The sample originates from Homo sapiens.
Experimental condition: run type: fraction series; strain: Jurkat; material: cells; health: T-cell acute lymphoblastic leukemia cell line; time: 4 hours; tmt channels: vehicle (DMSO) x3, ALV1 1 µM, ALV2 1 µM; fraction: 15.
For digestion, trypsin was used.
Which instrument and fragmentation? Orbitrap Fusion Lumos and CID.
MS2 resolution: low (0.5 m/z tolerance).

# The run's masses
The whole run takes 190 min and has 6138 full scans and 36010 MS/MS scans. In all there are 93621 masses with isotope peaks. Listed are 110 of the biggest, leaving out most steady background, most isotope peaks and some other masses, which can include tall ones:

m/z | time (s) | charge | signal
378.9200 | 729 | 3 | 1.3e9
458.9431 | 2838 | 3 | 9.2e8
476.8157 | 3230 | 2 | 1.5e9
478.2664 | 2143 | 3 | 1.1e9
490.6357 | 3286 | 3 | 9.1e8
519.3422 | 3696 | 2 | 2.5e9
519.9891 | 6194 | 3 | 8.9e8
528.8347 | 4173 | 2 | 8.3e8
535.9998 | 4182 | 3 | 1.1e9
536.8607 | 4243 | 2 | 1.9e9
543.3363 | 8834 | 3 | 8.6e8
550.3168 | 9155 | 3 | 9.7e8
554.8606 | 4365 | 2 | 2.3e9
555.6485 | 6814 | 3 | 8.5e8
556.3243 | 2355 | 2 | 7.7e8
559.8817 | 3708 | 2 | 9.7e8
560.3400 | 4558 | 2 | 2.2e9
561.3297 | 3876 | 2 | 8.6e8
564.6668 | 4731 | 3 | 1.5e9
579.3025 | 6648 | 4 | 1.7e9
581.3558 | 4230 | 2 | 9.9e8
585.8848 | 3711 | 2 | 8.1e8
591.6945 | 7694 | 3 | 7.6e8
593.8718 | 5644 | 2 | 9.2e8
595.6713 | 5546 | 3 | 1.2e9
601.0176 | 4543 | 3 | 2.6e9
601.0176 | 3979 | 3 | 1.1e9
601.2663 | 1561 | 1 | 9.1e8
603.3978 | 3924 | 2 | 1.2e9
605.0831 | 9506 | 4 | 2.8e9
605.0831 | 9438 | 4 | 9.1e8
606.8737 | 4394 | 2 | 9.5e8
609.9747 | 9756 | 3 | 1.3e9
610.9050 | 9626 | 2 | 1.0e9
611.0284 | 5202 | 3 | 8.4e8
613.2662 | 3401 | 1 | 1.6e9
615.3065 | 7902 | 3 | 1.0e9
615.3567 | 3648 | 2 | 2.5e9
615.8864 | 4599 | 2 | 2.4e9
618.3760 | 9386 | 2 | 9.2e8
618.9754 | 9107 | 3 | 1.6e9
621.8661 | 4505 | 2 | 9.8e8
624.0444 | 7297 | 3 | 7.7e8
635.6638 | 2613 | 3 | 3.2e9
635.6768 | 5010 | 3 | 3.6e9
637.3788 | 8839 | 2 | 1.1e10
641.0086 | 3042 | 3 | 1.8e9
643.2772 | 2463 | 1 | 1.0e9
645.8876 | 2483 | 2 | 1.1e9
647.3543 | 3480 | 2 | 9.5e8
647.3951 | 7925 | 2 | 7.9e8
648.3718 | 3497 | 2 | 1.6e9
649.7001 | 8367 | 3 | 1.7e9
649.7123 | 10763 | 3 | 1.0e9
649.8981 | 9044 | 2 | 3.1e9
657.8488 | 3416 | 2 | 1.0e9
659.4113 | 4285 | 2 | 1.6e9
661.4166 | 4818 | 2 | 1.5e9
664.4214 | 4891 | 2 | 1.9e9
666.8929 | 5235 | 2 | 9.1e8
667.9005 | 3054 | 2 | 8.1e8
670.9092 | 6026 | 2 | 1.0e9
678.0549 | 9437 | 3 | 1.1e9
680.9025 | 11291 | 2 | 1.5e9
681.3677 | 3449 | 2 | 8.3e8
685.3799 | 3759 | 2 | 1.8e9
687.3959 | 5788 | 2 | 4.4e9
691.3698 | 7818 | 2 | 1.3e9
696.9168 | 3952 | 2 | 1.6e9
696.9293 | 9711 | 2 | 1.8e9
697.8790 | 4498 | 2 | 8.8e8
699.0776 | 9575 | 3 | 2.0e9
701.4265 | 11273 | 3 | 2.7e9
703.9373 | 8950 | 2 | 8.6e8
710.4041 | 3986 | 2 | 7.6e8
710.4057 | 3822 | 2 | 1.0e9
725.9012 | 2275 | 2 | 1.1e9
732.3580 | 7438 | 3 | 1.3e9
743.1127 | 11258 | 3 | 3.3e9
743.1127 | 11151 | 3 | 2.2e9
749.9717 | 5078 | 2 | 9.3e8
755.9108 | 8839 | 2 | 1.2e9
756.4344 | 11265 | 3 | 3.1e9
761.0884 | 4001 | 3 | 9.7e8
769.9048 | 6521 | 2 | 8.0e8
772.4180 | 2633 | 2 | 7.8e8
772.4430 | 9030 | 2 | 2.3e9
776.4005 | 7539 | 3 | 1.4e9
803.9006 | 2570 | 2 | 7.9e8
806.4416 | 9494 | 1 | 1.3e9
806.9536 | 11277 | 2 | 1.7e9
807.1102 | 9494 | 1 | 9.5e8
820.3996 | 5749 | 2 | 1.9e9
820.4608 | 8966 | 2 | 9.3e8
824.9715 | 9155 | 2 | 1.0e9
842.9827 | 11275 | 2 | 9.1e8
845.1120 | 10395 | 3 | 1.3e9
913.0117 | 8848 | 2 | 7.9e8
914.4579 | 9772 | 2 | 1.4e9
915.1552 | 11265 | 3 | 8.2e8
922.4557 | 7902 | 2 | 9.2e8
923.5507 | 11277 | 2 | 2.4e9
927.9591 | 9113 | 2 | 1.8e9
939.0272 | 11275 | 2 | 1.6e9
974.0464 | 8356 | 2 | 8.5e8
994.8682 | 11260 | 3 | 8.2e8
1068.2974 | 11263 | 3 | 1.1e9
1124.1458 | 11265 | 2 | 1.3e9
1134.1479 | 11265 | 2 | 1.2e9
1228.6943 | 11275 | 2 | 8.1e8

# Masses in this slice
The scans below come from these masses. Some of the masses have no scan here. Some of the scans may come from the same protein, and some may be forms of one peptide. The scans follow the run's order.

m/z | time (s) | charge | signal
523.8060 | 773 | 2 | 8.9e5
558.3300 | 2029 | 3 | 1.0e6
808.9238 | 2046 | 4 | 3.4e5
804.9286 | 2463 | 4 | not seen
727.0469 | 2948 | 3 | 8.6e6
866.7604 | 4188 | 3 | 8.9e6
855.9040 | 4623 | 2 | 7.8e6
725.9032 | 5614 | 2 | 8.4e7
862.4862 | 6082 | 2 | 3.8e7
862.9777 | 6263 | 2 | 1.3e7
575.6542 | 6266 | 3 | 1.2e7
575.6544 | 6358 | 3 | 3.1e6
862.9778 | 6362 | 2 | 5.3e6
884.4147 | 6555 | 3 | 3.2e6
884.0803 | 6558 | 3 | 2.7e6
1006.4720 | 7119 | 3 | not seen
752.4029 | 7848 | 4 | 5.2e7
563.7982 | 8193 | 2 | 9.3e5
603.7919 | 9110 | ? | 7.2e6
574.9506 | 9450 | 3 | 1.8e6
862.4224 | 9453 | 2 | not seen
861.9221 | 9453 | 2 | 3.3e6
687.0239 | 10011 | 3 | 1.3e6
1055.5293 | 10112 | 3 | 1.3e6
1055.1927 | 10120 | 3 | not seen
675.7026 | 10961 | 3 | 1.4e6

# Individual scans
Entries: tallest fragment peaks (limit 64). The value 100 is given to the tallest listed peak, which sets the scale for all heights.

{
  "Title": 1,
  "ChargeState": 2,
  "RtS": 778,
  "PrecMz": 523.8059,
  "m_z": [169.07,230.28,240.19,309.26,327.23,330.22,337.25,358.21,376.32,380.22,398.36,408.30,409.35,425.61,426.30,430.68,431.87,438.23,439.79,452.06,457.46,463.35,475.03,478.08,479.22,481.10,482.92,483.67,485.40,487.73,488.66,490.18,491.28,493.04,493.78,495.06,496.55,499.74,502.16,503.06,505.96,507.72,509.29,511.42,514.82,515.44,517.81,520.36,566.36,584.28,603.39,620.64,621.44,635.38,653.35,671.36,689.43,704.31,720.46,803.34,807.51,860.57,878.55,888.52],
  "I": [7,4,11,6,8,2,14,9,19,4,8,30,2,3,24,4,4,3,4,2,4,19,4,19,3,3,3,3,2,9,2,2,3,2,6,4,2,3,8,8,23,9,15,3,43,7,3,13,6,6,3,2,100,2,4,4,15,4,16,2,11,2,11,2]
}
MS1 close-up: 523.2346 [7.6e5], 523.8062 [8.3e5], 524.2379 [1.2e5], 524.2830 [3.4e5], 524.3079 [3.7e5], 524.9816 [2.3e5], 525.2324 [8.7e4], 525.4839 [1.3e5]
Peaks accounted for: 376.32 = y1 +K[+229.1629] | 621.44 = y4 +SSA | 720.46 = y5 +V | 431.87 = y7++ +AA | 327.23 = b4 | 426.30 = b5 +V | 671.36 = b8 +SSA | 603.39 = y4-H2O | 309.26 = b4-H2O | 408.30 = b5-H2O | 653.35 = b8-H2O | 514.82 = p-H2O++ | 409.35 = b5-H2O isotope
Candidate: [+42.0106]-AAAAVSSAK[+229.1629] (prob. 35%) or [+42.0106]-AAAAVSASK[+229.1629] (prob. 5%)
The order of two neighbouring residues is in doubt.
From: 5-formyltetrahydrofolate cyclo-ligase (MTHFS, P49914), if the peptide is right

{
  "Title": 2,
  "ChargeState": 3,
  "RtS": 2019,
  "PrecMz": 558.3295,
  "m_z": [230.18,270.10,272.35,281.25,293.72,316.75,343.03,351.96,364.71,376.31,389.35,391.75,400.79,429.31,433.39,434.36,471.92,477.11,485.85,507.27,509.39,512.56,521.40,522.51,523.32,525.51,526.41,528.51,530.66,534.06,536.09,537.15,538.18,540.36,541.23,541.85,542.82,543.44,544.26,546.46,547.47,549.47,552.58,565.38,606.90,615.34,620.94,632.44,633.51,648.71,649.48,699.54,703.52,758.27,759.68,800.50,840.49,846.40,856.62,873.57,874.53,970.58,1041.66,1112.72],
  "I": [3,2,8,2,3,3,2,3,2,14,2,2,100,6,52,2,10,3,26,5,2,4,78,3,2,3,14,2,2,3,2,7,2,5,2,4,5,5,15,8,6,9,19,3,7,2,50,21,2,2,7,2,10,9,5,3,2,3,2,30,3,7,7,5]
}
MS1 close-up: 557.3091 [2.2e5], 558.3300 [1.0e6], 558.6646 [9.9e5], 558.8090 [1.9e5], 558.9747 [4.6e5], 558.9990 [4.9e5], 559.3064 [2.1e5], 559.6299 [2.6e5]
Peaks accounted for: 376.31 = y1 +K[+229.1629] | 433.39 = y2 +G | 632.44 = y4 +AQ | 316.75 = y4++ | 703.52 = y5 +A | 873.57 = y7 +GL | 544.26 = y9++ +VN[+0.9840] | 293.72 = b3++ +[+229.1629]-RAE | 800.50 = b5 +VN[+0.9840] | 400.79 = b5++ | 970.58 = b7 +GL | 485.85 = b7++ | 1041.66 = b8 +A | 521.40 = b8++ | 1112.72 = b9 +A | 620.94 = b10++ +Q | 649.48 = b11++ +G | 543.44 = y3-H2O | 840.49 = b6-NH3 | 552.58 = p-H2O+++ | 434.36 = y2 isotope | 633.51 = y4 isotope | 874.53 = y7 isotope
Candidate: [+229.1629]-RAEVN[+0.9840]GLAAQGK[+229.1629] (prob. 99%)
From: Fructose-bisphosphate aldolase C (ALDOC, P09972)

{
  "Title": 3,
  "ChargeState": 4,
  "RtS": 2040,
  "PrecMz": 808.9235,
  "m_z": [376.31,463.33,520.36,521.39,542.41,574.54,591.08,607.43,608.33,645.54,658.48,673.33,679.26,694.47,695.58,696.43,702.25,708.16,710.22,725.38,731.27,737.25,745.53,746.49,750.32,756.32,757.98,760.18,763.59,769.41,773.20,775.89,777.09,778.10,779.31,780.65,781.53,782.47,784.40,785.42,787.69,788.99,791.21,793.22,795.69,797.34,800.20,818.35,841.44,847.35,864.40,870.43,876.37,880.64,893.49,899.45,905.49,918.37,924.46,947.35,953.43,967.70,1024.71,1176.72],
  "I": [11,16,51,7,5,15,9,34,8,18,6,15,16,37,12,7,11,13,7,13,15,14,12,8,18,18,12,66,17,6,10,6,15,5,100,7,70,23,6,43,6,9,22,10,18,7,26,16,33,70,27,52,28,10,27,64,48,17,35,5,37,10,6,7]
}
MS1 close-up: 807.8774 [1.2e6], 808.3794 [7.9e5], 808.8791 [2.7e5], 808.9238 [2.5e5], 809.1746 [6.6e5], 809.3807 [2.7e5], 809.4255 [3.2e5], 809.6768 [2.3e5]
Peaks accounted for: 376.31 = y1 +K[+229.1629] | 463.33 = y2 +S | 520.36 = y3 +G | 607.43 = y4 +S | 694.47 = y5 +S | 781.53 = y6 +S | 880.64 = y7 +V | 1024.71 = y9 +GS | 574.54 = b7++ | 710.22 = b10++ +PSS | 645.54 = b14+++ | 679.26 = b15+++ +T | 737.25 = b17+++ +SS | 756.32 = b18+++ +G | 785.42 = b19+++ +S | 818.35 = b20+++ +V | 847.35 = b21+++ +S | 876.37 = b22+++ +S | 905.49 = b23+++ +S | 924.46 = b24+++ +G | 953.43 = b25+++ +S | 967.70 = y8 or b14++ | 521.39 = y3 isotope | 608.33 = y4 isotope | 695.58 = y5 isotope | 782.47 = y6 isotope
Candidate: [+229.1629]-GTVM[+15.9949]VGK[+229.1629]PSSHSQYTSSGSVSSSGSK[+229.1629] (prob. 99%)
From: Mediator of RNA polymerase II transcription subunit 1 (MED1, Q15648)

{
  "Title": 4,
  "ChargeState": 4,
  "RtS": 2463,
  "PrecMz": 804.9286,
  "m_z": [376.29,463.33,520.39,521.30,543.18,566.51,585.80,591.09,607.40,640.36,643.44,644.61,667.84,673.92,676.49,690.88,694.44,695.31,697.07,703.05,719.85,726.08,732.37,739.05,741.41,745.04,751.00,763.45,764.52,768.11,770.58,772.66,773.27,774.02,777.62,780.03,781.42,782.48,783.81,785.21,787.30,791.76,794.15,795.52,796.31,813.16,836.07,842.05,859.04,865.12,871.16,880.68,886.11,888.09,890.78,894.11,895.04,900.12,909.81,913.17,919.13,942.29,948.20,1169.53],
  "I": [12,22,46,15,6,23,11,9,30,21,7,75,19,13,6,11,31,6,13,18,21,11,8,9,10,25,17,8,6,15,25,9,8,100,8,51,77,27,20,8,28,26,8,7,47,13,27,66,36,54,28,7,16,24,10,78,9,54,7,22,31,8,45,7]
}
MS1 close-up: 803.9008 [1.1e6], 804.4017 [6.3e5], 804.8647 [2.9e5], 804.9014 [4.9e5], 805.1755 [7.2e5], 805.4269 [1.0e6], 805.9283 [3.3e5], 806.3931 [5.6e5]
Relative to scan 3, this peptide measures about 15.98 Da lighter. Recurring here: scan 3's y1, y2, y3, y4, y5, y6 and y7. Moved by the same mass, divided by the ion's charge: scan 3's b7++ to 566.51, b14+++ to 640.36, b19+++ to 780.03, b21+++ to 842.05, b22+++ to 871.16.
Peaks accounted for: 376.29 = y1 +K[+229.1629] | 463.33 = y2 +S | 520.39 = y3 +G | 607.40 = y4 +S | 694.44 = y5 +S | 781.42 = y6 +S | 880.68 = y7 +V | 796.31 = y14++ | 566.51 = b7++ | 770.58 = b11++ | 640.36 = b14+++ +SQY | 703.05 = b16+++ +TS | 780.03 = b19+++ +SGS | 842.05 = b21+++ +VS | 871.16 = b22+++ +S | 900.12 = b23+++ +S | 919.13 = b24+++ +G | 948.20 = b25+++ +S | 676.49 = y5-H2O | 763.45 = y6-H2O | 521.30 = y3 isotope | 695.31 = y5 isotope | 782.48 = y6 isotope
Candidate: [+229.1629]-GTVMVGK[+229.1629]PSSHSQYTSSGSVSSSGSK[+229.1629] (prob. 99%)
From: Mediator of RNA polymerase II transcription subunit 1 (MED1, Q15648)

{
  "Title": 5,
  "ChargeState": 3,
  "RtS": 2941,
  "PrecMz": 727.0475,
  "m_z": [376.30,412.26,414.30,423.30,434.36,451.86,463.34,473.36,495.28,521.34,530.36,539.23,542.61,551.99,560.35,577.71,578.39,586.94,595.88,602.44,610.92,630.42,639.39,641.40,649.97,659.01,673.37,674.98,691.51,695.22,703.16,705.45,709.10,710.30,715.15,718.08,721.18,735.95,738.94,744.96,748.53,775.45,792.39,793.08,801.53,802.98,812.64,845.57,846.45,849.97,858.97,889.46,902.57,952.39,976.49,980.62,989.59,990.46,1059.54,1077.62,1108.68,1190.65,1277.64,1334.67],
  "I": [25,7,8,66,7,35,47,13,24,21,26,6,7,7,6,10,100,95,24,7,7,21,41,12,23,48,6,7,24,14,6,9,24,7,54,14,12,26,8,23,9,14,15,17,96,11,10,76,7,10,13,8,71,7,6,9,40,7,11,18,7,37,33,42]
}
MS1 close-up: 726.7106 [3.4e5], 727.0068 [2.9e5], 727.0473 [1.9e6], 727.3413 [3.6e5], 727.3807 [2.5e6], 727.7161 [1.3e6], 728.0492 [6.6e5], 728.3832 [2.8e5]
Peaks accounted for: 376.30 = y1 +K[+229.1629] | 463.34 = y2 +S | 578.39 = y3 +D | 691.51 = y4 +L | 748.53 = y5 +G | 845.57 = y6 +P | 423.30 = y6++ | 902.57 = y7 +G | 451.86 = y7++ | 989.59 = y8 +S | 495.28 = y8++ | 551.99 = y9++ +L | 602.44 = y10++ +T | 703.16 = y12++ +NS | 530.36 = b3 +[+229.1629]-EGN | 775.45 = b6 +GTS | 889.46 = b7 +N | 976.49 = b8 +S | 1077.62 = b9 +T | 539.23 = b9++ | 1190.65 = b10 +L | 595.88 = b10++ | 1277.64 = b11 +S | 639.39 = b11++ | 1334.67 = b12 +G | 744.96 = b14++ +PG | 801.53 = b15++ +L | 858.97 = b16++ +D | 560.35 = y3-H2O | 673.37 = y4-H2O | 1059.54 = b9-H2O | 586.94 = b10-H2O++ | 630.42 = b11-H2O++ | 659.01 = b12-H2O++ | 735.95 = b14-H2O++ | 792.39 = b15-H2O++ | 849.97 = b16-H2O++ | 721.18 = p-H2O+++ | 846.45 = y6 isotope | 990.46 = y8 isotope
Candidate: [+229.1629]-EGNGTSNSTLSGPGLDSK[+229.1629] (prob. 99%)
From: Mediator of RNA polymerase II transcription subunit 1 (MED1, Q15648)

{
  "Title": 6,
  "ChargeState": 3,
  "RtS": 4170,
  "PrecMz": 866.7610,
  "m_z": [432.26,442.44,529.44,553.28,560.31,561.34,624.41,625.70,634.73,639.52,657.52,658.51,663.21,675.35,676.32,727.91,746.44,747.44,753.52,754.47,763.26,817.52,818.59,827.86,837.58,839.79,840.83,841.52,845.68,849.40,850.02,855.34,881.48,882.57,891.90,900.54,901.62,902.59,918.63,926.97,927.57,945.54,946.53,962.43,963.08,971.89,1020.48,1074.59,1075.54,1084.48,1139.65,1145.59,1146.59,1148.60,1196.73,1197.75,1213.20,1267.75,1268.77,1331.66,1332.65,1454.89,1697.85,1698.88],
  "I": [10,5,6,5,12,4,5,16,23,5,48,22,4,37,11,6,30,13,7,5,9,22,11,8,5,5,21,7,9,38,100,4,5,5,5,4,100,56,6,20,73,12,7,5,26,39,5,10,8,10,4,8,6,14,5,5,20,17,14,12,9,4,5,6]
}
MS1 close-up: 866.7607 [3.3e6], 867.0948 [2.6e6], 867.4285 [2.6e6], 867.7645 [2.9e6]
Peaks accounted for: 432.26 = y3 +QER | 560.31 = y4 +Q | 675.35 = y5 +D | 746.44 = y6 +A | 817.52 = y7 +A | 945.54 = y8 +Q | 1074.59 = y9 +E | 1145.59 = y10 +A | 1331.66 = y12 +GE | 1697.85 = y16 | 849.40 = y16++ | 971.89 = y18++ +PM[+15.9949] | 442.44 = b2 +[+229.1629]-VL | 529.44 = b3 +S | 657.52 = b4 +Q | 901.62 = b6 +PM[+15.9949] | 1196.73 = b9 +PPT | 1267.75 = b10 +A | 634.73 = b10++ | 663.21 = b11++ +G | 763.26 = b13++ +EA | 827.86 = b14++ +E | 926.97 = b16++ +QA | 1084.48 = b19++ +ADQ | 639.52 = b4-H2O | 561.34 = y4 isotope | 658.51 = b4 isotope | 676.32 = y5 isotope | 747.44 = y6 isotope | 818.59 = y7 isotope | 902.59 = b6 isotope | 946.53 = y8 isotope | 1075.54 = y9 isotope | 1146.59 = y10 isotope | 1197.75 = b9 isotope | 1268.77 = b10 isotope | 1332.65 = y12 isotope
Candidate: [+229.1629]-VLSQPM[+15.9949]PPTAGEAEQAADQQER (prob. 99%)
From: Hsp70-binding protein 1 (HSPBP1, Q9NZL4)

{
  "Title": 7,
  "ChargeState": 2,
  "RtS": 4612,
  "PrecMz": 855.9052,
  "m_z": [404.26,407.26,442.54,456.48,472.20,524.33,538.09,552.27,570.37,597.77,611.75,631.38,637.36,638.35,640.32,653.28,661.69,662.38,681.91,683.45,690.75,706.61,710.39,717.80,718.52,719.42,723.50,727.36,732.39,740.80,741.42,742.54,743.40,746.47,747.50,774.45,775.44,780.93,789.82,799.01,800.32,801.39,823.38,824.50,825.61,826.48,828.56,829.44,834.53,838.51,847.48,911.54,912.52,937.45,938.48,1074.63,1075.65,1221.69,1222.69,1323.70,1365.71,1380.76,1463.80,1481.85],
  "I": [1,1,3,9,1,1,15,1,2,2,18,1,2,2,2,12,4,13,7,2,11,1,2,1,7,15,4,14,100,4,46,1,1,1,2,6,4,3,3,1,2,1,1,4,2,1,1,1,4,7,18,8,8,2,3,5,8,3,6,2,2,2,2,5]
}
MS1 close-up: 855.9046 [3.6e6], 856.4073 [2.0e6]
Peaks accounted for: 937.45 = y8 | 774.45 = b5 | 911.54 = b6 +H | 456.48 = b6++ | 1074.63 = b7 +Y | 538.09 = b7++ | 1221.69 = b8 +F | 611.75 = b8++ | 690.75 = b10++ +TG
Candidate: [+229.1629]-SSPC[+57.0215]IHYFTGTPD (prob. 99%)
From: Secernin-1 (SCRN1, Q12765)

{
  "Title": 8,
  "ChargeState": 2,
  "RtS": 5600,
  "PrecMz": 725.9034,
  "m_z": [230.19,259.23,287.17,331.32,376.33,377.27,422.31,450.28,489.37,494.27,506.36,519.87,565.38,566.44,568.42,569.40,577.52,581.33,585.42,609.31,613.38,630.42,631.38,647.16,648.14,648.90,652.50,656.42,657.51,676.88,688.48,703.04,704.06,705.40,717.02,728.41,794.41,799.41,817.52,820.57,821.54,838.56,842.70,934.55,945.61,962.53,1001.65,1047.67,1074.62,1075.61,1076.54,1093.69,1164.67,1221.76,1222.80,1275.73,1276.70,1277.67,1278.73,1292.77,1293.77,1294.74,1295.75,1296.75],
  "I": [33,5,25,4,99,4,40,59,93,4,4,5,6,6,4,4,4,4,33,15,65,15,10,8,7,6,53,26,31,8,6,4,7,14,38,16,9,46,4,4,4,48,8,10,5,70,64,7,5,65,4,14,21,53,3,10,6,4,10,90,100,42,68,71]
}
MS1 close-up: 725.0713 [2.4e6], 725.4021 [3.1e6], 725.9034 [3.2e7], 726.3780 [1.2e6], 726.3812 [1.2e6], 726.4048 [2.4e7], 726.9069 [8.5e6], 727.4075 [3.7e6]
Peaks accounted for: 376.33 = y1 +K[+229.1629] | 489.37 = y2 +L | 652.50 = y3 +Y | 838.56 = y5 +DA | 1001.65 = y6 +Y | 1164.67 = y7 +Y | 287.17 = b1 +[+229.1629]-G | 450.28 = b2 +Y | 613.38 = b3 +Y | 728.41 = b4 +D | 799.41 = b5 +A | 962.53 = b6 +Y | 1075.61 = b7 +L | 820.57 = y5-H2O | 259.23 = a1 | 422.31 = a2 | 585.42 = a3 | 934.55 = a6 | 1047.67 = a7 | 717.02 = p-H2O++ | 377.27 = y1 isotope | 1076.54 = b7 isotope
Candidate: [+229.1629]-GYYDAYLK[+229.1629] (prob. 99%)
From: 5-formyltetrahydrofolate cyclo-ligase (MTHFS, P49914)

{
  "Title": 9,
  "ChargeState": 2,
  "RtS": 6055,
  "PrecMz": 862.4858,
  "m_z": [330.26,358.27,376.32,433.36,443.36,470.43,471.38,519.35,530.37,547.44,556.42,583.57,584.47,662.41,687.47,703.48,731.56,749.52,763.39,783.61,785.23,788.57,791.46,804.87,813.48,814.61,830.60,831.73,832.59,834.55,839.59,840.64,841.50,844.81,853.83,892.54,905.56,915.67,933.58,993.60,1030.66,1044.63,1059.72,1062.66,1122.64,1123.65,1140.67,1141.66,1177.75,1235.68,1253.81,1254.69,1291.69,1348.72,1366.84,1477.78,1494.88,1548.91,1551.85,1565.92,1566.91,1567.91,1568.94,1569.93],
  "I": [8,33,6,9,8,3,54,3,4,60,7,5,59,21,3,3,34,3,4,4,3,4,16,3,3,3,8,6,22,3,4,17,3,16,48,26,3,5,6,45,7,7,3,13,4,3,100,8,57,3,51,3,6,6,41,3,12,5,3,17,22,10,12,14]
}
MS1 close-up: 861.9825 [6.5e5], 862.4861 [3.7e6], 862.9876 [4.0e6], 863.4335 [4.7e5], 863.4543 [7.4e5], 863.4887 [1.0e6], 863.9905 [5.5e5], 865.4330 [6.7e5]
Peaks accounted for: 376.32 = y1 +K[+229.1629] | 433.36 = y2 +G | 547.44 = y3 +N | 662.41 = y4 +D | 791.46 = y5 +E | 892.54 = y6 +T | 993.60 = y7 +T | 1140.67 = y8 +F | 1253.81 = y9 +I | 1366.84 = y10 +L | 358.27 = b1 +[+229.1629]-Q | 471.38 = b2 +L | 584.47 = b3 +I | 731.56 = b4 +F | 832.59 = b5 +T | 933.58 = b6 +T | 1062.66 = b7 +E | 1177.75 = b8 +D | 1291.69 = b9 +N | 1348.72 = b10 +G | 530.37 = y3-NH3 | 1122.64 = y8-H2O | 1235.68 = y9-H2O | 814.61 = b5-H2O | 915.67 = b6-H2O | 1044.63 = b7-H2O | 330.26 = a1 | 443.36 = a2 | 556.42 = a3 | 703.48 = a4 | 905.56 = a6 | 853.83 = p-H2O++ | 1141.66 = y8 isotope | 1254.69 = y9 isotope
Candidate: [+229.1629]-QLIFTTEDNGK[+229.1629] (prob. 99%)
From: Translin-associated protein X (TSNAX, Q99598)

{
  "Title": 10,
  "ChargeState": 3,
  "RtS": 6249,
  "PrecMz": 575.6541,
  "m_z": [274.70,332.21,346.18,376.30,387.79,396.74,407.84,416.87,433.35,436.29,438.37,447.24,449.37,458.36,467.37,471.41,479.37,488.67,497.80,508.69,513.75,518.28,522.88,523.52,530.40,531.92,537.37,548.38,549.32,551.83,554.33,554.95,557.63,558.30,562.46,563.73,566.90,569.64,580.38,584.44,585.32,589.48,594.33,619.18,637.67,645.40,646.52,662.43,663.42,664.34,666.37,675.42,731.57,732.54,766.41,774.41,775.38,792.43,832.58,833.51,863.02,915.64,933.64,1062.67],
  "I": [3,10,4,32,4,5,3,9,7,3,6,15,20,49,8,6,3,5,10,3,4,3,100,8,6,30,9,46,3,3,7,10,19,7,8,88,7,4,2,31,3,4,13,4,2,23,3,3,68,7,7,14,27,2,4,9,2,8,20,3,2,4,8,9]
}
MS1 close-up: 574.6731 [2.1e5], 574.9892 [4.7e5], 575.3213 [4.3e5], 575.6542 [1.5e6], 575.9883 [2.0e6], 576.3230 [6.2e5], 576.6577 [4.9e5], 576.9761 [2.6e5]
Relative to scan 9, this peptide measures about 0.98 Da heavier. The peaks in common include scan 9's b2, b3, b4, b5, b6, b7, y1 and y2.
Peaks accounted for: 376.30 = y1 +K[+229.1629] | 433.35 = y2 +G | 548.38 = y3 +N[+0.9840] | 274.70 = y3++ | 663.42 = y4 +D | 332.21 = y4++ | 792.43 = y5 +E | 396.74 = y5++ | 447.24 = y6++ +T | 497.80 = y7++ +T | 471.41 = b2 +[+229.1629]-QL | 584.44 = b3 +I | 731.57 = b4 +F | 832.58 = b5 +T | 416.87 = b5++ | 933.64 = b6 +T | 467.37 = b6++ | 1062.67 = b7 +E | 531.92 = b7++ | 589.48 = b8++ +D | 530.40 = y3-H2O | 645.40 = y4-H2O | 774.41 = y5-H2O | 562.46 = y8-H2O++ | 407.84 = b5-H2O++ | 915.64 = b6-H2O | 458.36 = b6-H2O++ | 522.88 = b7-H2O++ | 580.38 = b8-H2O++ | 675.42 = b10++ or y10-H2O++ | 549.32 = y3 isotope | 585.32 = b3 isotope | 646.52 = y4-H2O isotope | 664.34 = y4 isotope | 732.54 = b4 isotope | 833.51 = b5 isotope
Candidate: [+229.1629]-QLIFTTEDN[+0.9840]GK[+229.1629] (prob. 99%)
From: Translin-associated protein X (TSNAX, Q99598)

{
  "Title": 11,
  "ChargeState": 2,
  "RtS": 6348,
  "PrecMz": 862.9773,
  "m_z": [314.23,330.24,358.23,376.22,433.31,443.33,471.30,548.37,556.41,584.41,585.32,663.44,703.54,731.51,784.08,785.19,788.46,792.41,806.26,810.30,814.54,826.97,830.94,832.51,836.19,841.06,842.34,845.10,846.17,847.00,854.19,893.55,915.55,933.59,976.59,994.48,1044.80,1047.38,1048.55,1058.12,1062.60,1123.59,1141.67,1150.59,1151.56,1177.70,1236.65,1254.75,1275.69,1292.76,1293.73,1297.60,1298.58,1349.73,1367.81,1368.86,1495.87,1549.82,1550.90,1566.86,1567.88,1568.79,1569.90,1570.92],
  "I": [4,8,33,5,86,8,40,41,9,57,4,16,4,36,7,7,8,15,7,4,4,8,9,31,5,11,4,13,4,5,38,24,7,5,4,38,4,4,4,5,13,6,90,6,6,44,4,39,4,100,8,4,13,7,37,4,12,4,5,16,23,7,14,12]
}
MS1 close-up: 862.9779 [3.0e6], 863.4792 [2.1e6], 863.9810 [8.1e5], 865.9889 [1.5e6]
The same neutral mass as scan 10, at another charge, but 2 min later. Shared peaks include scan 10's b5, b6, b7, y1, y2, y3, y4 and y5.
Peaks accounted for: 376.22 = y1 +K[+229.1629] | 433.31 = y2 +G | 548.37 = y3 +N[+0.9840] | 663.44 = y4 +D | 792.41 = y5 +E | 893.55 = y6 +T | 994.48 = y7 +T | 1141.67 = y8 +F | 1254.75 = y9 +I | 1367.81 = y10 +L | 358.23 = b1 +[+229.1629]-Q | 471.30 = b2 +L | 584.41 = b3 +I | 731.51 = b4 +F | 832.51 = b5 +T | 933.59 = b6 +T | 1062.60 = b7 +E | 1177.70 = b8 +D | 1292.76 = b9 +N[+0.9840] | 976.59 = y7-H2O | 1123.59 = y8-H2O | 1236.65 = y9-H2O | 814.54 = b5-H2O | 915.55 = b6-H2O | 1275.69 = b9-NH3 | 330.24 = a1 | 443.33 = a2 | 556.41 = a3 | 703.54 = a4 | 854.19 = p-H2O++ | 585.32 = b3 isotope | 1293.73 = b9 isotope | 1368.86 = y10 isotope
Candidate: [+229.1629]-QLIFTTEDN[+0.9840]GK[+229.1629] (prob. 99%)
From: Translin-associated protein X (TSNAX, Q99598)

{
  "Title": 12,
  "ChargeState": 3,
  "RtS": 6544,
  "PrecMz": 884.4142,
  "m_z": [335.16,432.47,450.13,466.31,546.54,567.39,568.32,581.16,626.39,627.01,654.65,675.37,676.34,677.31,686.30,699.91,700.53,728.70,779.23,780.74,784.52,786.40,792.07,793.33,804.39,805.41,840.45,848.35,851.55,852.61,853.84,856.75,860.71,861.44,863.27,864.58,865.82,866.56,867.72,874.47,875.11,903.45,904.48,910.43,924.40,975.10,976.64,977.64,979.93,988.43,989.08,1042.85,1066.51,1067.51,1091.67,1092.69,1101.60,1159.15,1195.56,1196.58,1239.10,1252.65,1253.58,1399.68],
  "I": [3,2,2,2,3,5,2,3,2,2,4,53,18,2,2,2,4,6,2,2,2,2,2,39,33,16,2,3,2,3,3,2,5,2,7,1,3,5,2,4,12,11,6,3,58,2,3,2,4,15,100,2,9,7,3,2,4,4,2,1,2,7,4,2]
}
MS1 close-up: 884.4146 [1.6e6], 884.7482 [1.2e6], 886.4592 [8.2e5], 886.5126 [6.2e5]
Peaks accounted for: 335.16 = y2 +C[+57.0215]R | 675.37 = y5 +PQD | 804.39 = y6 +E | 903.45 = y7 +V | 1066.51 = y8 +Y | 1195.56 = y9 +E | 1252.65 = y10 +G | 1399.68 = y11 +F | 466.31 = b2 +[+229.1629]-HV | 567.39 = b3 +T | 432.47 = b6++ +PAQ | 976.64 = b7 +I | 1091.67 = b8 +D | 546.54 = b8++ | 626.39 = b9++ +C[+57.0215] | 699.91 = b10++ +F | 793.33 = b12++ +GE | 874.47 = b13++ +Y | 924.40 = b14++ +V | 988.43 = b15++ +E | 786.40 = y6-H2O | 568.32 = b3 isotope | 676.34 = y5 isotope | 805.41 = y6 isotope | 904.48 = y7 isotope | 977.64 = b7 isotope | 1067.51 = y8 isotope | 1092.69 = b8 isotope | 1196.58 = y9 isotope | 1253.58 = y10 isotope
Candidate: [+229.1629]-HVTPAQIDC[+57.0215]FGEYVEPQDC[+57.0215]R selected as M+1 (prob. 98%)
From: Zinc finger and SCAN domain-containing protein 25 (ZSCAN25, Q6NSZ9)

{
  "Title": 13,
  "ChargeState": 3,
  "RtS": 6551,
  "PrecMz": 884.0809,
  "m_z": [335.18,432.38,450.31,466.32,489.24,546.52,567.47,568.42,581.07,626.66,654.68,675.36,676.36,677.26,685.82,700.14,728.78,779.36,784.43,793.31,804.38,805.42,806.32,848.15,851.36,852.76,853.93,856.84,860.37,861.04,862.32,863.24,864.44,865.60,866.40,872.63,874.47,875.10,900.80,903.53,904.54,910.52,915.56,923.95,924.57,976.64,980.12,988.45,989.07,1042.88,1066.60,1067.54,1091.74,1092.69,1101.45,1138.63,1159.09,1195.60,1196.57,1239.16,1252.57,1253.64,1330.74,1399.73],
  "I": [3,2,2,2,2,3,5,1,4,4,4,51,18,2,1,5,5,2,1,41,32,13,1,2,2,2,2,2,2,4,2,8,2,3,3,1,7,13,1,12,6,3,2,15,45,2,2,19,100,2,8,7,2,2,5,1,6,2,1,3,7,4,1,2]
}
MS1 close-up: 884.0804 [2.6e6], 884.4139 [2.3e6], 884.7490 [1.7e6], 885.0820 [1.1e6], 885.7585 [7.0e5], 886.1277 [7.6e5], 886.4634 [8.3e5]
Peaks accounted for: 335.18 = y2 +C[+57.0215]R | 675.36 = y5 +PQD | 804.38 = y6 +E | 903.53 = y7 +V | 1066.60 = y8 +Y | 1252.57 = y10 +GE | 1399.73 = y11 +F | 567.47 = b3 +[+229.1629]-HVT | 976.64 = b7 | 1091.74 = b8 +D | 546.52 = b8++ | 793.31 = b12++ | 874.47 = b13++ +Y | 923.95 = b14++ +V | 988.45 = b15++ +E | 865.60 = b13-H2O++ | 568.42 = b3 isotope | 676.36 = y5 isotope | 805.42 = y6 isotope | 904.54 = y7 isotope | 1067.54 = y8 isotope | 1253.64 = y10 isotope
Candidate: [+229.1629]-HVTPAQIDC[+57.0215]FGEYVEPQDC[+57.0215]R (prob. 99%)
From: Zinc finger and SCAN domain-containing protein 25 (ZSCAN25, Q6NSZ9)

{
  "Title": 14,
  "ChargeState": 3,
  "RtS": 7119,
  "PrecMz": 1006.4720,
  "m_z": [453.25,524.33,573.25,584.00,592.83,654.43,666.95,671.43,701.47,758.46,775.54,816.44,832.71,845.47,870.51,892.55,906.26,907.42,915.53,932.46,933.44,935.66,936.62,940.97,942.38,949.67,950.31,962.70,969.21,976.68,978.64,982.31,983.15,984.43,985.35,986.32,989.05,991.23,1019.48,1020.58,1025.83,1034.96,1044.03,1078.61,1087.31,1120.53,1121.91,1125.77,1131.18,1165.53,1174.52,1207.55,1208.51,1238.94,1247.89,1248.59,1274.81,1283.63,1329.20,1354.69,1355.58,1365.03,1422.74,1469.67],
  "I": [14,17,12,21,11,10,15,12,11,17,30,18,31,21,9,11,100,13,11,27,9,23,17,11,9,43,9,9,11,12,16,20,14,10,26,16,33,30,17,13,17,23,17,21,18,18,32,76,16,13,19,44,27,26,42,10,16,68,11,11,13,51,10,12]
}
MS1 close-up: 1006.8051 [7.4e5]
Peaks accounted for: 453.25 = y3 +YDR | 524.33 = y4 +A | 671.43 = y5 +F | 758.46 = y6 +S | 845.47 = y7 +S | 932.46 = y8 +S | 1019.48 = y9 +S | 1120.53 = y10 +T | 1207.55 = y11 +S | 1354.69 = y12 +F | 654.43 = b4 | 775.54 = b13++ | 832.71 = b14++ +N | 906.26 = b15++ +F | 949.67 = b16++ +S | 1087.31 = b19++ +TSS | 1247.89 = b22++ +SSF | 1365.03 = b24++ +AY | 991.23 = b17-H2O++ | 933.44 = y8 isotope | 1020.58 = y9 isotope | 1208.51 = y11 isotope
Candidate: [+229.1629]-SHTVTTTASSFAENFSTSSSSFAYDR (prob. 99%)
From: CKLF-like MARVEL transmembrane domain-containing protein 8 (CMTM8, Q8IZV2)

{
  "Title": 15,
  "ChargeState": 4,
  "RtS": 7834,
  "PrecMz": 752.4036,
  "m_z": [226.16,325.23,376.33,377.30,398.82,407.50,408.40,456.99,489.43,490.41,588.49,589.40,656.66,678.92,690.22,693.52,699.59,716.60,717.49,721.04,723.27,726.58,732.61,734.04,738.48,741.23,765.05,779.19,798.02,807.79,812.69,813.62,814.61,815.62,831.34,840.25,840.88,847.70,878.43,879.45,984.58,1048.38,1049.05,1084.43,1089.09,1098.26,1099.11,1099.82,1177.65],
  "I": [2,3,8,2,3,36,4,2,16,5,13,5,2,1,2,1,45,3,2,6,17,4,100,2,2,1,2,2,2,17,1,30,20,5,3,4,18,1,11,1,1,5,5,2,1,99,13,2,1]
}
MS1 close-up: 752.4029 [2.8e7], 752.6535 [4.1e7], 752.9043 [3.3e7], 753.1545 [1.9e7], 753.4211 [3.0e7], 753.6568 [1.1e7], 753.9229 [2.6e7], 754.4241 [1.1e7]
Peaks accounted for: 376.33 = y1 +K[+229.1629] | 489.43 = y2 +L | 588.49 = y3 +V | 716.60 = y4 +Q | 813.62 = y5 +P | 407.50 = y5++ | 734.04 = y17+++ | 377.30 = y1 isotope | 490.41 = y2 isotope | 589.40 = y3 isotope | 814.61 = y5 isotope
Candidate: [+229.1629]-VFGC[+57.0215]DLQEHLQHSGQEVPQVLK[+229.1629] (prob. 99%)
From: Rho GTPase-activating protein 30 (ARHGAP30, Q7Z6I6)

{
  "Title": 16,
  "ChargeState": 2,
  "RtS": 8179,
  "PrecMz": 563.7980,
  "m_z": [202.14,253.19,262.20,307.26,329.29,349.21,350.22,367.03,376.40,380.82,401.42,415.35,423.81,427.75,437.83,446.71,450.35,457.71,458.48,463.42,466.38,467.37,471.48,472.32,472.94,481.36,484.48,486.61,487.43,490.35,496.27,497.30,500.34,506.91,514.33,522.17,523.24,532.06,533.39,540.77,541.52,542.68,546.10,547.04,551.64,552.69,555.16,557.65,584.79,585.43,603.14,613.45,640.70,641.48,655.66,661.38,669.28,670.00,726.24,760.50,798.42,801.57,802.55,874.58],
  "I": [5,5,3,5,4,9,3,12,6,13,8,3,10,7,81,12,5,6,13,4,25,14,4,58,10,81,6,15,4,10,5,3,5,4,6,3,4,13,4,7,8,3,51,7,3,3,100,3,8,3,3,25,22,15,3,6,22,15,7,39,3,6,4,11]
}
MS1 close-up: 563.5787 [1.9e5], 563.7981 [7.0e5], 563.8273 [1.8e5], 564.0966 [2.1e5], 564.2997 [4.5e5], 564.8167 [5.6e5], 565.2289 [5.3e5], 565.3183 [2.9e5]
Peaks accounted for: 253.19 = y2 +SF | 514.33 = y4 +FN | 661.38 = y5 +F | 798.42 = y6 +H | 329.29 = b1 +[+229.1629]-V | 466.38 = b2 +H | 613.45 = b3 +F | 760.50 = b4 +F | 380.82 = b4++ | 874.58 = b5 +N | 437.83 = b5++ | 481.36 = b6++ +S | 349.21 = y3-H2O | 496.27 = y4-H2O | 585.43 = a3 | 555.16 = p-H2O++
Candidate: [+229.1629]-VHFFNSF (prob. 99%)
From: Sentrin-specific protease 3 (SENP3, Q9H4L4) (or a close relative)

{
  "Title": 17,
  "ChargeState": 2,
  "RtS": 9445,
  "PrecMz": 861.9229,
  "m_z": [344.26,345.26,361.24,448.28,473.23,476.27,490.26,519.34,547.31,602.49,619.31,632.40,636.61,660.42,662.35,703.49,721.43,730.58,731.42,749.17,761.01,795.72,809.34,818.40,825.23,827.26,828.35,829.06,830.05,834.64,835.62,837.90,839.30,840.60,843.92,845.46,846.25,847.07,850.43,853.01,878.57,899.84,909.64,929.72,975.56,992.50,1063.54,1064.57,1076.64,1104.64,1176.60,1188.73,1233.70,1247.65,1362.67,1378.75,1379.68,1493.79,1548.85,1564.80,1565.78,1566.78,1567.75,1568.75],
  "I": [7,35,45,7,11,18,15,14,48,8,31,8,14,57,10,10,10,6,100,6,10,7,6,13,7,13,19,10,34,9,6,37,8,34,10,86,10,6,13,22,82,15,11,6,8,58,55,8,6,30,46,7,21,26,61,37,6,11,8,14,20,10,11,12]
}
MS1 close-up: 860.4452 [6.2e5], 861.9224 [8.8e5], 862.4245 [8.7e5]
Peaks accounted for: 361.24 = y2 +WR | 490.26 = y3 +E | 619.31 = y4 +E | 845.46 = y6 +PE | 992.50 = y7 +F | 1063.54 = y8 +A | 1176.60 = y9 +L | 1247.65 = y10 +A | 1378.75 = y11 +M | 345.26 = b1 +[+229.1629]-D | 476.27 = b2 +M | 547.31 = b3 +A | 660.42 = b4 +L | 731.42 = b5 +A | 878.57 = b6 +F | 975.56 = b7 +P | 1104.64 = b8 +E | 1233.70 = b9 +E | 1362.67 = b10 +E | 1548.85 = b11 +W | 344.26 = y2-NH3 | 473.23 = y3-NH3 | 828.35 = y6-NH3 | 448.28 = a2 | 519.34 = a3 | 632.40 = a4 | 703.49 = a5 | 1076.64 = a8 | 853.01 = p-H2O++ | 1064.57 = y8 isotope | 1379.68 = y11 isotope
Candidate: [+229.1629]-DMALAFPEEEWR (prob. 99%)
From: Zinc finger and SCAN domain-containing protein 25 (ZSCAN25, Q6NSZ9)

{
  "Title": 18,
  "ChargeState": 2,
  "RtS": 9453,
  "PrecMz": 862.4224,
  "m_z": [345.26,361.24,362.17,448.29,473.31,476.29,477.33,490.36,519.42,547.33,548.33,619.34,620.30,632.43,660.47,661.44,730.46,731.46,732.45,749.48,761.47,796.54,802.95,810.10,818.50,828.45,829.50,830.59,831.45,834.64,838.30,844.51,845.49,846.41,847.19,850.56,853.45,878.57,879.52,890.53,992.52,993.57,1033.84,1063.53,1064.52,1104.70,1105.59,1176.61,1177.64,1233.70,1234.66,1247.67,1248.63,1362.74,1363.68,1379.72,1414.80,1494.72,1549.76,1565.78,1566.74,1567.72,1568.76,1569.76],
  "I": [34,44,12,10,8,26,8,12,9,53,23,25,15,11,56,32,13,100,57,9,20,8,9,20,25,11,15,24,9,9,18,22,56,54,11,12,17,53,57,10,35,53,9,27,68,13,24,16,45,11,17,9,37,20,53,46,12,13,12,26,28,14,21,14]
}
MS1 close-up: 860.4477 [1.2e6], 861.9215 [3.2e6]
Peaks accounted for: 361.24 = y2 +WR | 490.36 = y3 +E | 619.34 = y4 +E | 845.49 = y6 +PE | 992.52 = y7 +F | 1063.53 = y8 +A | 1176.61 = y9 +L | 1247.67 = y10 +A | 345.26 = b1 +[+229.1629]-D | 476.29 = b2 +M | 547.33 = b3 +A | 660.47 = b4 +L | 731.46 = b5 +A | 878.57 = b6 +F | 1104.70 = b8 +PE | 1233.70 = b9 +E | 1362.74 = b10 +E | 473.31 = y3-NH3 | 730.46 = y5-H2O | 828.45 = y6-NH3 | 448.29 = a2 | 519.42 = a3 | 632.43 = a4 | 850.56 = a6 | 362.17 = y2 isotope | 477.33 = b2 isotope | 548.33 = b3 isotope | 661.44 = b4 isotope | 732.45 = b5 isotope
Candidate: [+229.1629]-DMALAFPEEEWR selected as M+1 (prob. 99%)
From: Zinc finger and SCAN domain-containing protein 25 (ZSCAN25, Q6NSZ9)

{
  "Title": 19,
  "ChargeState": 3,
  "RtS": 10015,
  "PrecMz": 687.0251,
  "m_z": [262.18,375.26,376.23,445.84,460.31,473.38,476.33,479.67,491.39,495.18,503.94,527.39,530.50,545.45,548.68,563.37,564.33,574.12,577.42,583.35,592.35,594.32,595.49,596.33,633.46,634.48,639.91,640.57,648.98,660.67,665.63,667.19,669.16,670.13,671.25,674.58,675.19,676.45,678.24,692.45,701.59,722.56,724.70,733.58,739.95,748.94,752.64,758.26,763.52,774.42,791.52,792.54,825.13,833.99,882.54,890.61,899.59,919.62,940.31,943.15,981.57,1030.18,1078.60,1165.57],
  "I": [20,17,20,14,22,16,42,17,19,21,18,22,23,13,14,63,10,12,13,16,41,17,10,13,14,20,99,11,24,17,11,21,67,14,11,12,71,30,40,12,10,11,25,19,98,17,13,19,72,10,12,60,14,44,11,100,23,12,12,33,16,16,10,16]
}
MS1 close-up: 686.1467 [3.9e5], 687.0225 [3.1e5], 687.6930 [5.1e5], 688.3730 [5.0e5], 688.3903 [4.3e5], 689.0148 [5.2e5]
Peaks accounted for: 262.18 = y2 +SR | 375.26 = y3 +L | 476.33 = y4 +T | 563.37 = y5 +S | 676.45 = y6 +L | 763.52 = y7 +S | 1078.60 = y10 +DSL | 669.16 = y12++ +C[+57.0215]V | 833.99 = y15++ +ITD | 722.56 = b4 | 882.54 = b5 +C[+57.0215] | 981.57 = b6 +V | 592.35 = b8++ +DS | 648.98 = b9++ +L | 692.45 = b10++ +S | 748.94 = b11++ +L | 792.54 = b12++ +S | 899.59 = b14++ +TL | 943.15 = b15++ +S | 1165.57 = b8-H2O | 583.35 = b8-H2O++ | 639.91 = b9-H2O++ | 739.95 = b11-H2O++ | 890.61 = b14-H2O++ | 564.33 = y5 isotope
Candidate: [+229.1629]-YITDC[+57.0215]VDSLSLSTLSR (prob. 99%)
From: Zinc finger MYND domain-containing protein 10 (ZMYND10, O75800)

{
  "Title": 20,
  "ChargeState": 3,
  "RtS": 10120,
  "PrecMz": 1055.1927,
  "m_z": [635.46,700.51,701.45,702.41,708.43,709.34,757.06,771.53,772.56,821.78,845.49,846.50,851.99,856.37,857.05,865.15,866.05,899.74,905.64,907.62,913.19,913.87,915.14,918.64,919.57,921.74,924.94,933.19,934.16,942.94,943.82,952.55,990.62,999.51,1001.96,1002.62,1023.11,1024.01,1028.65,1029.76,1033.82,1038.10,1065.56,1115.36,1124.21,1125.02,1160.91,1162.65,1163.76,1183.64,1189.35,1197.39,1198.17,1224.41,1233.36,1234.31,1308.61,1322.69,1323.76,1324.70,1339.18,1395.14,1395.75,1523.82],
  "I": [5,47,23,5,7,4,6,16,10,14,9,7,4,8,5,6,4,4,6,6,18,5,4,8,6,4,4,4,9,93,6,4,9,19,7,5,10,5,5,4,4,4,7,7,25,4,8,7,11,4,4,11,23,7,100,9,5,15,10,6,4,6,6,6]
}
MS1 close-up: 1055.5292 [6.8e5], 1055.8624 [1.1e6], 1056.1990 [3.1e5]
Peaks accounted for: 700.51 = y4 | 771.53 = y5 +A | 918.64 = y6 +F | 1162.65 = y8 +DE | 1322.69 = y9 +C[+57.0215] | 708.43 = b4 | 845.49 = b5 +H | 635.46 = b9++ | 757.06 = b11++ +EN | 821.78 = b12++ +E | 865.15 = b13++ +S | 921.74 = b14++ +I | 1197.39 = b18++ | 856.37 = b13-H2O++ or b13-NH3++ | 701.45 = y4 isotope | 709.34 = b4 isotope | 1323.76 = y9 isotope
Candidate: [+229.1629]-DTFDHPTLIENESIC[+57.0215]DEFAPNLK[+229.1629] (prob. 99%)
From: AT-rich interactive domain-containing protein 5B (ARID5B, Q14865)

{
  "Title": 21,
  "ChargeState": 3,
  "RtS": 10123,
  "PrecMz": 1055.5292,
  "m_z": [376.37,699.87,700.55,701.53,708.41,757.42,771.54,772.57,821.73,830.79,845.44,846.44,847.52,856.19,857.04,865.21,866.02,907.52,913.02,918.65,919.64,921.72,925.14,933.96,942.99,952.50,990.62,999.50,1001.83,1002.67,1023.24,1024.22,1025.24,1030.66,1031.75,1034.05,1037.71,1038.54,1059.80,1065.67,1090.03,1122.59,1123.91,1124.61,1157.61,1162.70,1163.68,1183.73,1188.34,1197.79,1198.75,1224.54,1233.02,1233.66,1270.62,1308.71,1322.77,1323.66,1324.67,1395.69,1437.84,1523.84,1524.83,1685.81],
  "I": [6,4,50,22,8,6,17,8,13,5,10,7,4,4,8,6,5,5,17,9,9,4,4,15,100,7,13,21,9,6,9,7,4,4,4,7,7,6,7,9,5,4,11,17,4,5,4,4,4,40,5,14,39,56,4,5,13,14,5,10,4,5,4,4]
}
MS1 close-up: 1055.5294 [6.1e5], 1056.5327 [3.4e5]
Compared with scan 20, this peptide measures about 1.01 Da heavier. Shared peaks include that scan's b11++, b12++, b18++, y4, y5, y6, y8 and y9.
Peaks accounted for: 376.37 = y1 +K[+229.1629] | 700.55 = y4 +PNL | 771.54 = y5 +A | 918.65 = y6 +F | 1162.70 = y8 +DE | 1322.77 = y9 +C[+57.0215] | 708.41 = b4 | 845.44 = b5 +H | 699.87 = b10++ | 757.42 = b11++ +N[+0.9840] | 821.73 = b12++ +E | 1001.83 = b15++ +SIC[+57.0215] | 1059.80 = b16++ +D | 1123.91 = b17++ +E | 1197.79 = b18++ +F | 1233.02 = b19++ +A | 1030.66 = y7-NH3 | 913.02 = b14-H2O++ | 1224.54 = b19-H2O++ or b19-NH3++ | 701.53 = y4 isotope | 772.57 = y5 isotope | 846.44 = b5 isotope | 1163.68 = y8 isotope
Candidate: [+229.1629]-DTFDHPTLIEN[+0.9840]ESIC[+57.0215]DEFAPNLK[+229.1629] (prob. 70%) or [+229.1629]-DTFDHPTLIENESIC[+57.0215]DEFAPNLK[+229.1629] selected as M+1 (prob. 20%)
Deamidation and a 13C precursor both add about 1 Da.
From: AT-rich interactive domain-containing protein 5B (ARID5B, Q14865)

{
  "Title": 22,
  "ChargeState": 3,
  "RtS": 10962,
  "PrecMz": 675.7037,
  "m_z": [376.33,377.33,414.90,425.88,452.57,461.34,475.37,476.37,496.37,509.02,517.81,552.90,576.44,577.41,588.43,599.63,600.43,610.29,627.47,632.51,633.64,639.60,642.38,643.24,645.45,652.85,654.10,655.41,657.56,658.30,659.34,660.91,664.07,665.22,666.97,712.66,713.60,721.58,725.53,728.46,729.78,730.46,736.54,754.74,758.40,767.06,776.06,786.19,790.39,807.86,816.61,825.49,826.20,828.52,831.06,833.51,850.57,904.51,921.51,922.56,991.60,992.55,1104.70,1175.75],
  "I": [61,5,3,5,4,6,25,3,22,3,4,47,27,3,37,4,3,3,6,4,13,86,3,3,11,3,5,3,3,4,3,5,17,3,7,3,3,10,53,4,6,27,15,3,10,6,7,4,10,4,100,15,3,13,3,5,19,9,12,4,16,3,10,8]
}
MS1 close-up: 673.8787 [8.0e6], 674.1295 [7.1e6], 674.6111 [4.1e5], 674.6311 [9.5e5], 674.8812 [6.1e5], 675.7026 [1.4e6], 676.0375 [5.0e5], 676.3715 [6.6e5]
Peaks accounted for: 376.33 = y1 +K[+229.1629] | 475.37 = y2 +V | 576.44 = y3 +T | 736.54 = y4 +C[+57.0215] | 850.57 = y5 +N | 921.51 = y6 +A | 461.34 = y6++ | 517.81 = y7++ +I | 599.63 = y8++ +Y | 642.38 = b4 | 828.52 = b6 +AD | 991.60 = b7 +Y | 496.37 = b7++ | 1104.70 = b8 +I | 552.90 = b8++ | 1175.75 = b9 +A | 588.43 = b9++ | 645.45 = b10++ +N | 725.53 = b11++ +C[+57.0215] | 776.06 = b12++ +T | 825.49 = b13++ +V | 904.51 = y6-NH3 | 816.61 = b13-H2O++ | 377.33 = y1 isotope | 476.37 = y2 isotope | 577.41 = y3 isotope | 922.56 = y6 isotope | 992.55 = b7 isotope
Candidate: [+229.1629]-LPAMADYIANC[+57.0215]TVK[+229.1629] (prob. 99%)
From: AT-rich interactive domain-containing protein 5B (ARID5B, Q14865)

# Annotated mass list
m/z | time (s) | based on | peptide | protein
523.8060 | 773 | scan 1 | [+42.0106]-AAAAVSSAK[+229.1629] (only a guess) | MTHFS, if the peptide is right
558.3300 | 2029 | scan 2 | [+229.1629]-RAEVN[+0.9840]GLAAQGK[+229.1629] | ALDOC
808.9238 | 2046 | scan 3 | [+229.1629]-GTVM[+15.9949]VGK[+229.1629]PSSHSQYTSSGSVSSSGSK[+229.1629] | MED1
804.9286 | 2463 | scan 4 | [+229.1629]-GTVMVGK[+229.1629]PSSHSQYTSSGSVSSSGSK[+229.1629] | MED1
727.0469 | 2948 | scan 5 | [+229.1629]-EGNGTSNSTLSGPGLDSK[+229.1629] | MED1
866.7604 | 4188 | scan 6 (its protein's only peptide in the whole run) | [+229.1629]-VLSQPM[+15.9949]PPTAGEAEQAADQQER | HSPBP1 (rests on one peptide)
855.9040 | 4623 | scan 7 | [+229.1629]-SSPC[+57.0215]IHYFTGTPD | SCRN1
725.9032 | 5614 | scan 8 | [+229.1629]-GYYDAYLK[+229.1629] | MTHFS
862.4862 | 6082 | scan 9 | [+229.1629]-QLIFTTEDNGK[+229.1629] | TSNAX
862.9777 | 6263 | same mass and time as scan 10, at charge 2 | [+229.1629]-QLIFTTEDN[+0.9840]GK[+229.1629] | TSNAX
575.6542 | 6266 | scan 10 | [+229.1629]-QLIFTTEDN[+0.9840]GK[+229.1629] | TSNAX
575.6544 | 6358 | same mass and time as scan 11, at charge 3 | [+229.1629]-QLIFTTEDN[+0.9840]GK[+229.1629] | TSNAX
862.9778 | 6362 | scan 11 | [+229.1629]-QLIFTTEDN[+0.9840]GK[+229.1629] | TSNAX
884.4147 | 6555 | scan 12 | [+229.1629]-HVTPAQIDC[+57.0215]FGEYVEPQDC[+57.0215]R selected as M+1 | ZSCAN25
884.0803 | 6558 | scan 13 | [+229.1629]-HVTPAQIDC[+57.0215]FGEYVEPQDC[+57.0215]R | ZSCAN25
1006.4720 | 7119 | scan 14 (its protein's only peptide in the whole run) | [+229.1629]-SHTVTTTASSFAENFSTSSSSFAYDR | CMTM8 (rests on one peptide)
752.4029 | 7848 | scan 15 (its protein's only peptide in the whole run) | [+229.1629]-VFGC[+57.0215]DLQEHLQHSGQEVPQVLK[+229.1629] | ARHGAP30 (rests on one peptide)
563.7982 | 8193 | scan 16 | [+229.1629]-VHFFNSF | SENP3 (or a close relative)
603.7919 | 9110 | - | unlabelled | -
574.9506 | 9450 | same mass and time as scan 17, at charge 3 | [+229.1629]-DMALAFPEEEWR | ZSCAN25
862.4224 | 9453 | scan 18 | [+229.1629]-DMALAFPEEEWR selected as M+1 | ZSCAN25
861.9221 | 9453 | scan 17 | [+229.1629]-DMALAFPEEEWR | ZSCAN25
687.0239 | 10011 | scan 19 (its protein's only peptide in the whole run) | [+229.1629]-YITDC[+57.0215]VDSLSLSTLSR | ZMYND10 (rests on one peptide)
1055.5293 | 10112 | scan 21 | [+229.1629]-DTFDHPTLIEN[+0.9840]ESIC[+57.0215]DEFAPNLK[+229.1629] (uncertain) | ARID5B
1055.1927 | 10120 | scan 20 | [+229.1629]-DTFDHPTLIENESIC[+57.0215]DEFAPNLK[+229.1629] | ARID5B
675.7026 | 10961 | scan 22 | [+229.1629]-LPAMADYIANC[+57.0215]TVK[+229.1629] | ARID5B

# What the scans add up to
- Scans 3, 4 and 5: 2 peptides of Mediator of RNA polymerase II transcription subunit 1 (MED1, Q15648). These scans cover residues 974-991 and 1070-1095 of its 1581 residues.
- Scans 12, 13, 17 and 18: 2 peptides of Zinc finger and SCAN domain-containing protein 25 (ZSCAN25, Q6NSZ9). These scans cover residues 234-265 of its 544 residues.
- Scans 20, 21 and 22: 2 peptides of AT-rich interactive domain-containing protein 5B (ARID5B, Q14865). These scans cover residues 227-249 and 616-629 of its 1188 residues.